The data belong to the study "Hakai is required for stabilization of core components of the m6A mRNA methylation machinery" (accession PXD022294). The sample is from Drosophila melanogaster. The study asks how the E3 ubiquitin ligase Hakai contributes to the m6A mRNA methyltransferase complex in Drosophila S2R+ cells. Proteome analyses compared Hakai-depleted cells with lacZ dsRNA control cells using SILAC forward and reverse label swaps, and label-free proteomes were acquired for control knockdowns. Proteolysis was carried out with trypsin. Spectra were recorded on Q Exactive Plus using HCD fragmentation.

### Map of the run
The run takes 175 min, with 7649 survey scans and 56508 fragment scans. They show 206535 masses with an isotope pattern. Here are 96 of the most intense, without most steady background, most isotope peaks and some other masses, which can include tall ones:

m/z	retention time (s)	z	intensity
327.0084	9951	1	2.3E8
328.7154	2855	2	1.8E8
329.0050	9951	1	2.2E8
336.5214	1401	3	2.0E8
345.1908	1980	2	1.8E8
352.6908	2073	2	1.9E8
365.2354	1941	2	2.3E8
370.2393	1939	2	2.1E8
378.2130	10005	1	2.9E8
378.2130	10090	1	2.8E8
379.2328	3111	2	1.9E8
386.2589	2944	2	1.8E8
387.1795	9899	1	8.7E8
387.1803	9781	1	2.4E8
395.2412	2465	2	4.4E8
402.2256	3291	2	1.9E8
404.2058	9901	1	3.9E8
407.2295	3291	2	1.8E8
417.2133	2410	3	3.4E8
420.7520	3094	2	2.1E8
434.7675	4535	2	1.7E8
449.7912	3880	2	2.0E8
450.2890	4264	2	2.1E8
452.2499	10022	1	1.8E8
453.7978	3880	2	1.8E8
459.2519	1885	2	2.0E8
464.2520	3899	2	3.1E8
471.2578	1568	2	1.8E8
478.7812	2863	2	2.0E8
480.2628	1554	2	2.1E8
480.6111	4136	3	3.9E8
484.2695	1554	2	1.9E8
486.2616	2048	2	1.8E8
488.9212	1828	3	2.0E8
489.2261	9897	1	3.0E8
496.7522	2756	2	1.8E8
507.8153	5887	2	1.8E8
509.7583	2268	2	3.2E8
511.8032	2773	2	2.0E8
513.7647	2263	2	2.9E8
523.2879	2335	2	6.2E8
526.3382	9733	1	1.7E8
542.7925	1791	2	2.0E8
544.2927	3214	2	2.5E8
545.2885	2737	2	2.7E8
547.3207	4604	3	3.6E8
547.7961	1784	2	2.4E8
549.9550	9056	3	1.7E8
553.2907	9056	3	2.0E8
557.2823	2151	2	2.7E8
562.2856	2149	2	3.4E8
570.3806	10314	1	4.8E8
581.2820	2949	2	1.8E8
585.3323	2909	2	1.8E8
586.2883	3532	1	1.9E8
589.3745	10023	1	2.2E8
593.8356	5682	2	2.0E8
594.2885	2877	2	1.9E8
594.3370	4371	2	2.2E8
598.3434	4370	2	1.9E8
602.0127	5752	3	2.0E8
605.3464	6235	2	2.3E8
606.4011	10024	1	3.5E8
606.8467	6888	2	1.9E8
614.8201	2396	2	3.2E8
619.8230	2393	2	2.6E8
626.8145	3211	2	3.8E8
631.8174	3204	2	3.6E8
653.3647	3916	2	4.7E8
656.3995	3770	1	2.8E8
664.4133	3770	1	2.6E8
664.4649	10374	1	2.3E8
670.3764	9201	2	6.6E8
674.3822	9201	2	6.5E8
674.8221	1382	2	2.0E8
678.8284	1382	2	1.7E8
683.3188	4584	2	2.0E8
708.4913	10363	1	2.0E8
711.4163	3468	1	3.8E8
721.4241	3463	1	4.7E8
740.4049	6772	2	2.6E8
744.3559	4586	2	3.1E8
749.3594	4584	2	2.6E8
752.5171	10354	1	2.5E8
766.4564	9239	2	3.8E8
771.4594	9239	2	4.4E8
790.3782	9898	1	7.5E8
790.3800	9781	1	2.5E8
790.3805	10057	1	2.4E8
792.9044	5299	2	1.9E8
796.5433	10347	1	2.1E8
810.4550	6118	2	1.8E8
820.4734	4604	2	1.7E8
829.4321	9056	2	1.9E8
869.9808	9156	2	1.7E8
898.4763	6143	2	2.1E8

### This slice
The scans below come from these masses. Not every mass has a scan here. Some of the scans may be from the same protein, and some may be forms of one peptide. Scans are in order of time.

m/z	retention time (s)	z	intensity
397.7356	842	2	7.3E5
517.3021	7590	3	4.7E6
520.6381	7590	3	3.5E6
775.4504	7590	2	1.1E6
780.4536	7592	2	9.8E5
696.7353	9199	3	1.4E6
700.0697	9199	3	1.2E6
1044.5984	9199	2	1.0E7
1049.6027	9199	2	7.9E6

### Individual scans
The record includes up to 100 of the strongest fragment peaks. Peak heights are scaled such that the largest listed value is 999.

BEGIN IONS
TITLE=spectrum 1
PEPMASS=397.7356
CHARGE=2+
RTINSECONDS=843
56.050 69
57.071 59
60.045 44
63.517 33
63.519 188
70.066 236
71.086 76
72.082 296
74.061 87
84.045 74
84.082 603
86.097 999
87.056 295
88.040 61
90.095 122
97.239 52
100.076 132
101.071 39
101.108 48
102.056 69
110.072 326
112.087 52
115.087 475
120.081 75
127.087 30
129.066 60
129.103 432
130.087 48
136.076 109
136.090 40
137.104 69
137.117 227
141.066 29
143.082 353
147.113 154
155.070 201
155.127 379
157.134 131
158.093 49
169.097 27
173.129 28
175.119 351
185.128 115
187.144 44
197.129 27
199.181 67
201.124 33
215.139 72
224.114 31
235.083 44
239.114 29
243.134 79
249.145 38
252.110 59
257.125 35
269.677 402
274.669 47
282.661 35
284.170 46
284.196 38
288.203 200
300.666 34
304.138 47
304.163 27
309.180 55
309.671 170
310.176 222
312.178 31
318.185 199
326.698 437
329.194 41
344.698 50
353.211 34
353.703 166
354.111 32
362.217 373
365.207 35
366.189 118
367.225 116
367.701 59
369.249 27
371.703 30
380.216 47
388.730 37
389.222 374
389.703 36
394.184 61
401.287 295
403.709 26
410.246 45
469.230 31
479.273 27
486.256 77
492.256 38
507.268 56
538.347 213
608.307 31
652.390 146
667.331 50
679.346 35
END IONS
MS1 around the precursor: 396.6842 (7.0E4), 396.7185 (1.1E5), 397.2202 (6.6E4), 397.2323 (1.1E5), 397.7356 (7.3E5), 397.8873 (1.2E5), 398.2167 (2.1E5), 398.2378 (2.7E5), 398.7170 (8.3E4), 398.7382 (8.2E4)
Peptide call: AANHILR, confident
Source protein: Guanine nucleotide-binding protein-like 1 (Ns4, Q9VIJ9)
What each peak is: 175.119 = y1; 288.203 = y2; 401.287 = y3; 538.347 = y4; 269.677 = y4^2; 652.390 = y5; 326.698 = y5^2; 362.217 = y6^2; 143.082 = b2; 257.125 = b3; 394.184 = b4; 507.268 = b5; 158.093 = y1-NH3; 318.185 = y5-NH3^2; 353.703 = y6-NH3^2; 239.114 = b3-H2O; 115.087 = a2; 366.189 = a4; 479.273 = a5; 388.730 = precursor-H2O^2; 389.222 = precursor-NH3^2; 224.114 = internal NH-CO; 252.110 = internal NH; 86.097 = imm. L/I; 87.056 = imm. N; 110.072 = imm. H; 112.087 = imm. R-NH3

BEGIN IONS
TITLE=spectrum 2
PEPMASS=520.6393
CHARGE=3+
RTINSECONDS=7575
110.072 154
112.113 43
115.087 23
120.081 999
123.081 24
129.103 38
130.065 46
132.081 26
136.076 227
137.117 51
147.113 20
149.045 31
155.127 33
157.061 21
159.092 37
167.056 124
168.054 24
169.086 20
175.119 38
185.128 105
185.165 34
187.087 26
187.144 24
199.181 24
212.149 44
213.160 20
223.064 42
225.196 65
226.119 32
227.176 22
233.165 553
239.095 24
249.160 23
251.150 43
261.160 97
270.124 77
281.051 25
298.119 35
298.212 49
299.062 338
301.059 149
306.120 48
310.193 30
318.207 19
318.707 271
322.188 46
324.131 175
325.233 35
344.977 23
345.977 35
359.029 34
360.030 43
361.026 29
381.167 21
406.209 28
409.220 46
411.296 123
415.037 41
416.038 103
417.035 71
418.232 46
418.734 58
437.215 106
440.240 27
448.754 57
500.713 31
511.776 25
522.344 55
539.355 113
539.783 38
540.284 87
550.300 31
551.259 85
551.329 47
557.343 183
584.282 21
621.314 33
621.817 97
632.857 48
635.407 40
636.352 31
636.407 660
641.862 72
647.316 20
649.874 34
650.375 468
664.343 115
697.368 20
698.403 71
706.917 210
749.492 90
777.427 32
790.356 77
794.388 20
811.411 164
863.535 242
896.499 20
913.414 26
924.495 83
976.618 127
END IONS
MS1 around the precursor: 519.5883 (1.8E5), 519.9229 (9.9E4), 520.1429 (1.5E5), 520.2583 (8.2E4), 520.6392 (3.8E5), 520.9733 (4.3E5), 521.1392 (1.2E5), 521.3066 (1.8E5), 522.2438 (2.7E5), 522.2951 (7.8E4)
Peptide call: FLGEHLNLPQLLR[Label:13C(6)15N(4)], confident
Source protein: Guanine nucleotide-binding protein-like 1 (Ns4, Q9VIJ9)
What each peak is: 185.128 = y1; 298.212 = y2; 411.296 = y3; 539.355 = y4; 636.407 = y5; 318.707 = y5^2; 749.492 = y6; 863.535 = y7; 976.618 = y8; 557.343 = y9^2; 650.375 = y11^2; 706.917 = y12^2; 261.160 = b2; 584.282 = b5; 697.368 = b6; 811.411 = b7; 406.209 = b7^2; 924.495 = b8; 310.193 = y5-NH3^2; 641.862 = y11-NH3^2; 698.403 = y12-NH3^2; 794.388 = b7-NH3; 233.165 = a2; 896.499 = a8; 199.181 = internal LL-CO; 226.119 = internal PQ; 227.176 = internal LL; 251.150 = internal HL; 306.120 = internal GEH-H2O; 324.131 = internal GEH; 437.215 = internal LGEH; 110.072 = imm. H; 120.081 = imm. F

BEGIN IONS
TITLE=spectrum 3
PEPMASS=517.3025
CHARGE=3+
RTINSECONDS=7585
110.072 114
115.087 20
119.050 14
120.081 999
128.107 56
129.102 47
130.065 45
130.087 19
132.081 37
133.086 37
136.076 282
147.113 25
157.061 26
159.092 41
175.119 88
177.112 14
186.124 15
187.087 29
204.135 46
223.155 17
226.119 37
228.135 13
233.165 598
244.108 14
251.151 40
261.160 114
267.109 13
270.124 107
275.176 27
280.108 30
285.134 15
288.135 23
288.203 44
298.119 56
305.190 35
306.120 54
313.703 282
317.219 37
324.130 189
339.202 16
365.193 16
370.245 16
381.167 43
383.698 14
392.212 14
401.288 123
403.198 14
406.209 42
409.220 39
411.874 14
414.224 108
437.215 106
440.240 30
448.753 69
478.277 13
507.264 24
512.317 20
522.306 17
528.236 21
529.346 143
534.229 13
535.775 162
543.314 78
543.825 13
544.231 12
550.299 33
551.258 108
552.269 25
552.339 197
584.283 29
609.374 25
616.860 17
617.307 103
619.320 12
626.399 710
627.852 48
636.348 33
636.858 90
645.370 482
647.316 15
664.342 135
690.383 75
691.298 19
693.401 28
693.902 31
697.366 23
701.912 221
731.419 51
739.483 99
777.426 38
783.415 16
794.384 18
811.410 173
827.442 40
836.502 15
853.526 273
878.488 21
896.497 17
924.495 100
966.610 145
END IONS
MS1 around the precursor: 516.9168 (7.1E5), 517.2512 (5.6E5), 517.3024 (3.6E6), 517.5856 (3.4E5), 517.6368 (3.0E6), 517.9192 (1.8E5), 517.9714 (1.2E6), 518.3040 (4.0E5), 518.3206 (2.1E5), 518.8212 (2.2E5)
Relative to scan 2, the neutral mass is about 10.01 Da lighter. Recurring here: that scan's b2, b5, b6, b7, b7^2 and b8. Moved by the same mass: scan 2's y1 to 175.119, y2 to 288.203, y3 to 401.288, y4 to 529.346, y5 to 626.399.
Peptide call: FLGEHLNLPQLLR, confident
Source protein: Guanine nucleotide-binding protein-like 1 (Ns4, Q9VIJ9)
What each peak is: 175.119 = y1; 288.203 = y2; 401.288 = y3; 529.346 = y4; 626.399 = y5; 313.703 = y5^2; 739.483 = y6; 370.245 = y6^2; 853.526 = y7; 966.610 = y8; 552.339 = y9^2; 616.860 = y10^2; 645.370 = y11^2; 701.912 = y12^2; 261.160 = b2; 584.283 = b5; 697.366 = b6; 811.410 = b7; 406.209 = b7^2; 924.495 = b8; 512.317 = y4-NH3; 609.374 = y5-NH3; 305.190 = y5-NH3^2; 836.502 = y7-NH3; 543.825 = y9-NH3^2; 636.858 = y11-NH3^2; 693.401 = y12-NH3^2; 794.384 = b7-NH3; 233.165 = a2; 783.415 = a7; 896.497 = a8; 223.155 = internal HL-CO; 226.119 = internal PQ; 228.135 = internal LN; 251.151 = internal HL; 267.109 = internal EH; 306.120 = internal GEH-H2O; 324.130 = internal GEH; 339.202 = internal LPQ; 365.193 = internal HLN; 437.215 = internal LGEH; 478.277 = internal HLNL; 110.072 = imm. H; 120.081 = imm. F; 693.902 = y12-NH3^2 M+1

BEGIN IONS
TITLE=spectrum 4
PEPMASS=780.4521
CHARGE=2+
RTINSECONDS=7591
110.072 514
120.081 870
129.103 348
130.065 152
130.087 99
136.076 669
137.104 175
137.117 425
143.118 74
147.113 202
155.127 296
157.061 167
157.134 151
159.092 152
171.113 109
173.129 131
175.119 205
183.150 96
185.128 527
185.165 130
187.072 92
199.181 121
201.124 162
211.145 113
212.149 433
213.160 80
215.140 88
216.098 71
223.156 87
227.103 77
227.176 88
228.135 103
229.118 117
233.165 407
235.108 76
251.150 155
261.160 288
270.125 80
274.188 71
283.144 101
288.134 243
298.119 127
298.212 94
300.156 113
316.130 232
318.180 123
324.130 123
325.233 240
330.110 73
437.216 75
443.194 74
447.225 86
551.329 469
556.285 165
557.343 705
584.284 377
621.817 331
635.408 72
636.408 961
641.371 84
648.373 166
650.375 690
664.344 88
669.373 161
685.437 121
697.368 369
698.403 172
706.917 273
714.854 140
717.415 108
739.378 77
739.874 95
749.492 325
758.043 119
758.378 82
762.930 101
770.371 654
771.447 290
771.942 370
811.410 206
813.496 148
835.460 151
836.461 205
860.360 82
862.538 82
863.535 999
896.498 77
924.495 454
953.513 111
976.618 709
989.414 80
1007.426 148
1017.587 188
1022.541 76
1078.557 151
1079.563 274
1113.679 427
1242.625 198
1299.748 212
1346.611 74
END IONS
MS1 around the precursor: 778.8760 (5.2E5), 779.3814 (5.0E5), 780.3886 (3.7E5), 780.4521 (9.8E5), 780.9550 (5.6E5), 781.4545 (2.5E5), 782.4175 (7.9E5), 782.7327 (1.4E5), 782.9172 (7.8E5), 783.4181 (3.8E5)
The same neutral mass as scan 2, at another charge and at about the same time. Shared peaks include that scan's y2, y5, y6, y7, y8, y9^2, y11^2 and y12^2.
Peptide call: FLGEHLNLPQLLR[Label:13C(6)15N(4)], confident
Source protein: Guanine nucleotide-binding protein-like 1 (Ns4, Q9VIJ9)
What each peak is: 185.128 = y1; 298.212 = y2; 636.408 = y5; 749.492 = y6; 863.535 = y7; 976.618 = y8; 1113.679 = y9; 557.343 = y9^2; 1299.748 = y11; 650.375 = y11^2; 706.917 = y12^2; 261.160 = b2; 318.180 = b3; 447.225 = b4; 584.284 = b5; 697.368 = b6; 811.410 = b7; 924.495 = b8; 641.371 = y11-H2O^2; 698.403 = y12-NH3^2; 233.165 = a2; 556.285 = a5; 669.373 = a6; 896.498 = a8; 771.447 = precursor-H2O^2; 771.942 = precursor-NH3^2; 143.118 = internal LG-CO; 171.113 = internal LG; 183.150 = internal LP-CO; 187.072 = internal GE; 199.181 = internal LL-CO; 211.145 = internal LP; 223.156 = internal HL-CO; 227.176 = internal LL; 228.135 = internal LN; 251.150 = internal HL; 300.156 = internal LGE; 324.130 = internal GEH; 437.216 = internal LGEH; 110.072 = imm. H; 120.081 = imm. F

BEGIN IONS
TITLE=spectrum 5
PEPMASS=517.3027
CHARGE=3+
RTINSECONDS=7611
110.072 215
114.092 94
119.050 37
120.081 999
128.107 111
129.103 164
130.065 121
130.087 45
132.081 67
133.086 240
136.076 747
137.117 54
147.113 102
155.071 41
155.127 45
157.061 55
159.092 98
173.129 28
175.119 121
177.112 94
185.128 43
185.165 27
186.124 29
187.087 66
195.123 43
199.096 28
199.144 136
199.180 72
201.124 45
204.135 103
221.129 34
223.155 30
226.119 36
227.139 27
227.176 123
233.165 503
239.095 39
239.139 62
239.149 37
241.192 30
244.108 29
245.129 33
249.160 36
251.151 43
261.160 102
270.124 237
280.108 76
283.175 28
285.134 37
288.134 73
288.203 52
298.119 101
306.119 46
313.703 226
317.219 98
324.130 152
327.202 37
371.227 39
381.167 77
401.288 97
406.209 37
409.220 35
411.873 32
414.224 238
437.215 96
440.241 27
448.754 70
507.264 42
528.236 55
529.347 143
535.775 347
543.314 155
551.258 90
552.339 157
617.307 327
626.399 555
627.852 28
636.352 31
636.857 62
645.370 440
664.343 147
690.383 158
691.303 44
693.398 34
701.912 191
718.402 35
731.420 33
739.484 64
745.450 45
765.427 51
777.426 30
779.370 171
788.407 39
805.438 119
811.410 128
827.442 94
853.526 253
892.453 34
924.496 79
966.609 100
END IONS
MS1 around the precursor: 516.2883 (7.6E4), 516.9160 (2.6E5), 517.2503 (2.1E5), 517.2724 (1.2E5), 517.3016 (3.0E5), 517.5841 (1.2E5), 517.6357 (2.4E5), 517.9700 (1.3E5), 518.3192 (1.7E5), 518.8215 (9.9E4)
The same precursor as scan 3 and at about the same time. Recurring here: that scan's y5, y5^2, y6, y7, y8, y9^2, y11^2 and y12^2.
Peptide call: FLGEHLNLPQLLR, confident
Source protein: Guanine nucleotide-binding protein-like 1 (Ns4, Q9VIJ9)
What each peak is: 175.119 = y1; 288.203 = y2; 401.288 = y3; 529.347 = y4; 626.399 = y5; 313.703 = y5^2; 739.484 = y6; 853.526 = y7; 966.609 = y8; 552.339 = y9^2; 645.370 = y11^2; 701.912 = y12^2; 261.160 = b2; 811.410 = b7; 406.209 = b7^2; 924.496 = b8; 636.857 = y11-NH3^2; 693.398 = y12-NH3^2; 233.165 = a2; 199.180 = internal LL-CO; 223.155 = internal HL-CO; 226.119 = internal PQ; 227.176 = internal LL; 251.151 = internal HL; 306.119 = internal GEH-H2O; 324.130 = internal GEH; 437.215 = internal LGEH; 110.072 = imm. H; 120.081 = imm. F

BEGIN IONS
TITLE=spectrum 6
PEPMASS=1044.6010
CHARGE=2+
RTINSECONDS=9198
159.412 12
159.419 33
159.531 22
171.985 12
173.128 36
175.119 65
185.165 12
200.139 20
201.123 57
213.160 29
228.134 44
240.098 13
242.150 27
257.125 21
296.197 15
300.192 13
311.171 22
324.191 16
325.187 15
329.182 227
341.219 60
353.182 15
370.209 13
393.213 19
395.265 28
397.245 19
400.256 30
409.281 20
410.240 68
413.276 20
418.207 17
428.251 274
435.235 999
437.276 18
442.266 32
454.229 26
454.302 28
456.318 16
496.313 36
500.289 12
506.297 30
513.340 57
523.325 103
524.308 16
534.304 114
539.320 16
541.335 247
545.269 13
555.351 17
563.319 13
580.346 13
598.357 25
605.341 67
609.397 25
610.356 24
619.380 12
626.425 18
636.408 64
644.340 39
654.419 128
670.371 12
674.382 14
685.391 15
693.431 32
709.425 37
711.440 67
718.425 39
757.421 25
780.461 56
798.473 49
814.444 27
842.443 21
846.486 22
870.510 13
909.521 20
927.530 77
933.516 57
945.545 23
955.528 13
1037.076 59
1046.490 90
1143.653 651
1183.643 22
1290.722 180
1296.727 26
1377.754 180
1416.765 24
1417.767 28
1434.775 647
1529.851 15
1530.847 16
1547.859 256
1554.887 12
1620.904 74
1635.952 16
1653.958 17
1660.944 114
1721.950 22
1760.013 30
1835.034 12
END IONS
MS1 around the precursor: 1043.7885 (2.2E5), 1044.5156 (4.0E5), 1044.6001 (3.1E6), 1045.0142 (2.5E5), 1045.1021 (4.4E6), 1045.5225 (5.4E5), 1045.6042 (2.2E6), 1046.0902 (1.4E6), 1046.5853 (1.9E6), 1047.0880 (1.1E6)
Peptide call: SLQVLLGSFPISQLAVPYR, confident
Source protein: Guanine nucleotide-binding protein-like 1 (Ns4, Q9VIJ9)
What each peak is: 175.119 = y1; 435.235 = y3; 534.304 = y4; 605.341 = y5; 718.425 = y6; 846.486 = y7; 933.516 = y8; 1143.653 = y10; 1290.722 = y11; 1377.754 = y12; 1434.775 = y13; 1547.859 = y14; 1660.944 = y15; 1760.013 = y16; 201.123 = b2; 329.182 = b3; 428.251 = b4; 541.335 = b5; 654.419 = b6; 711.440 = b7; 798.473 = b8; 945.545 = b9; 1554.887 = b15; 1653.958 = b16; 418.207 = y3-NH3; 1416.765 = y13-H2O; 1529.851 = y14-H2O; 311.171 = b3-H2O; 410.240 = b4-H2O; 523.325 = b5-H2O; 524.308 = b5-NH3; 636.408 = b6-H2O; 693.431 = b7-H2O; 780.461 = b8-H2O; 927.530 = b9-H2O; 1635.952 = b16-H2O; 173.128 = a2; 400.256 = a4; 513.340 = a5; 626.425 = a6; 185.165 = internal VL-CO; 200.139 = internal QV-CO; 213.160 = internal VL; 228.134 = internal QV; 242.150 = internal LQ; 341.219 = internal LQV; 442.266 = internal ISQL; 454.302 = internal LQVL; 539.320 = internal PISQL; 610.356 = internal PISQLA; 1417.767 = y13-H2O M+1; 1530.847 = y14-H2O M+1

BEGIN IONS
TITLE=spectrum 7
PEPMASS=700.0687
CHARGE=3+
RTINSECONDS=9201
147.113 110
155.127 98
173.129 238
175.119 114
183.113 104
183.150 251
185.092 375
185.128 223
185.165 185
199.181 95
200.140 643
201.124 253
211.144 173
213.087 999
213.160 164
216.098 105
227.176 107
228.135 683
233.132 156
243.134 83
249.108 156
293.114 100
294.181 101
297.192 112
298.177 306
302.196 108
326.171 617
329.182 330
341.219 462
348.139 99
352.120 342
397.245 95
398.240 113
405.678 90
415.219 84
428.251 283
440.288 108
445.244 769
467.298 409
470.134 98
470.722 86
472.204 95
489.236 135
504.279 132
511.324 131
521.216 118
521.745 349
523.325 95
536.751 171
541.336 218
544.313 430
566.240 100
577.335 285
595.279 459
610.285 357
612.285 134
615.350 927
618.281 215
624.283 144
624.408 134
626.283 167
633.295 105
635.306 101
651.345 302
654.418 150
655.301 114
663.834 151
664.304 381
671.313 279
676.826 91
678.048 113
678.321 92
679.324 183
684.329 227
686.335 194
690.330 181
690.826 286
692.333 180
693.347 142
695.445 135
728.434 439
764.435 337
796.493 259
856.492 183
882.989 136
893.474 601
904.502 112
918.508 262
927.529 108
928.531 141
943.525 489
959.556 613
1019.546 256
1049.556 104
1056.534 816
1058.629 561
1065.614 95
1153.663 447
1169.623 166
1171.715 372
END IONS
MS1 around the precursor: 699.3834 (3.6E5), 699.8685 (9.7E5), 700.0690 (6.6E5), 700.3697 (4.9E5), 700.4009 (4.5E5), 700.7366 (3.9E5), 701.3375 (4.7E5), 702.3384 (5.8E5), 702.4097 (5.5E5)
Compared with scan 6, this peptide measures about 10.00 Da heavier. Recurring here: scan 6's b2, b3, b4, b5 and b6. Shifted by that mass: that scan's y4 to 544.313, y5 to 615.350, y6 to 728.434, y7 to 856.492, y8 to 943.525.
Peptide call: SLQVLLGSFPISQLAVPYR[Label:13C(6)15N(4)], confident
Source protein: Guanine nucleotide-binding protein-like 1 (Ns4, Q9VIJ9)
What each peak is: 185.128 = y1; 445.244 = y3; 544.313 = y4; 615.350 = y5; 728.434 = y6; 856.492 = y7; 943.525 = y8; 1153.663 = y10; 577.335 = y10^2; 201.124 = b2; 329.182 = b3; 428.251 = b4; 541.336 = b5; 654.418 = b6; 183.113 = b2-H2O; 523.325 = b5-H2O; 927.529 = b9-H2O; 173.129 = a2; 298.177 = internal PIS; 341.219 = internal LQV

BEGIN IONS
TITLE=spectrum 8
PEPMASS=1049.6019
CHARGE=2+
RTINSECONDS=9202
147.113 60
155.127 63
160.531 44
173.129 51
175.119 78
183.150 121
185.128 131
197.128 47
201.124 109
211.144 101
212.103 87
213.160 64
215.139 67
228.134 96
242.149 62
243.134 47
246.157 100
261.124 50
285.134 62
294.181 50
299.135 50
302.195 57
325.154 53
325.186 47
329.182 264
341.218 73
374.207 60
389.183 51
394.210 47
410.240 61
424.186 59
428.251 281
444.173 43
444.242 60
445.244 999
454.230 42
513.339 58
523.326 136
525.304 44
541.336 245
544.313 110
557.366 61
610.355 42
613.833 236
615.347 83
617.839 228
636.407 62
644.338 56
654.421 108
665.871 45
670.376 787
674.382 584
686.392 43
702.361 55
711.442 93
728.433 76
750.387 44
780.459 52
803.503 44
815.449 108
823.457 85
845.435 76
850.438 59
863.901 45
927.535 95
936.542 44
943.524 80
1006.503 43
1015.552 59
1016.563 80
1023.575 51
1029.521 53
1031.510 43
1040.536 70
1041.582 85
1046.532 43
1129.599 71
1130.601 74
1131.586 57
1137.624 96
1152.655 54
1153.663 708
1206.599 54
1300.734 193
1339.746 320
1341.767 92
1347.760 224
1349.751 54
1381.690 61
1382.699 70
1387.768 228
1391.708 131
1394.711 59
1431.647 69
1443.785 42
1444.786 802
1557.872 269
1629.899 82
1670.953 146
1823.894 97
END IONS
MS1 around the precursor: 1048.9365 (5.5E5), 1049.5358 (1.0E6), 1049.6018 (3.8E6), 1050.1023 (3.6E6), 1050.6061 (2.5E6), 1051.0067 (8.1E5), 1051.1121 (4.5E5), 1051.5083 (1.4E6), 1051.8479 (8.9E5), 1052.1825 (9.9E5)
The same neutral mass as scan 7, at another charge and at about the same time. The peaks in common include that scan's b6, y1, y3, y4, y5, y6, y8 and y10.
Peptide call: SLQVLLGSFPISQLAVPYR[Label:13C(6)15N(4)], confident
Source protein: Guanine nucleotide-binding protein-like 1 (Ns4, Q9VIJ9)
What each peak is: 185.128 = y1; 445.244 = y3; 544.313 = y4; 615.347 = y5; 728.433 = y6; 943.524 = y8; 1153.663 = y10; 1300.734 = y11; 1387.768 = y12; 1444.786 = y13; 1557.872 = y14; 1670.953 = y15; 201.124 = b2; 329.182 = b3; 428.251 = b4; 541.336 = b5; 654.421 = b6; 711.442 = b7; 410.240 = b4-H2O; 523.326 = b5-H2O; 636.407 = b6-H2O; 780.459 = b8-H2O; 927.535 = b9-H2O; 173.129 = a2; 513.339 = a5; 183.150 = internal PI-CO; 197.128 = internal VP; 211.144 = internal PI; 213.160 = internal VL; 228.134 = internal QV; 242.149 = internal LQ; 261.124 = internal PY; 341.218 = internal LQV; 389.183 = internal GSFP; 610.355 = internal PISQLA

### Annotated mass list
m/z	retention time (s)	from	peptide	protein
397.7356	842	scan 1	AANHILR	Ns4
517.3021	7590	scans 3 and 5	FLGEHLNLPQLLR	Ns4
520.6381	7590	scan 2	FLGEHLNLPQLLR[Label:13C(6)15N(4)]	Ns4
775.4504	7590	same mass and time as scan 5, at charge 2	FLGEHLNLPQLLR	Ns4
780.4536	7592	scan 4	FLGEHLNLPQLLR[Label:13C(6)15N(4)]	Ns4
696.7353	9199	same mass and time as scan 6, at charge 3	SLQVLLGSFPISQLAVPYR	Ns4
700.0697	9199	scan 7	SLQVLLGSFPISQLAVPYR[Label:13C(6)15N(4)]	Ns4
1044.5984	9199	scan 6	SLQVLLGSFPISQLAVPYR	Ns4
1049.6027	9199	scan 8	SLQVLLGSFPISQLAVPYR[Label:13C(6)15N(4)]	Ns4

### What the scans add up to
- Scans 1, 2, 3, 4, 5, 6, 7 and 8: 3 peptides of Guanine nucleotide-binding protein-like 1 (Ns4, Q9VIJ9). These scans cover residues 396-414, 418-430 and 468-474 of its 575 residues.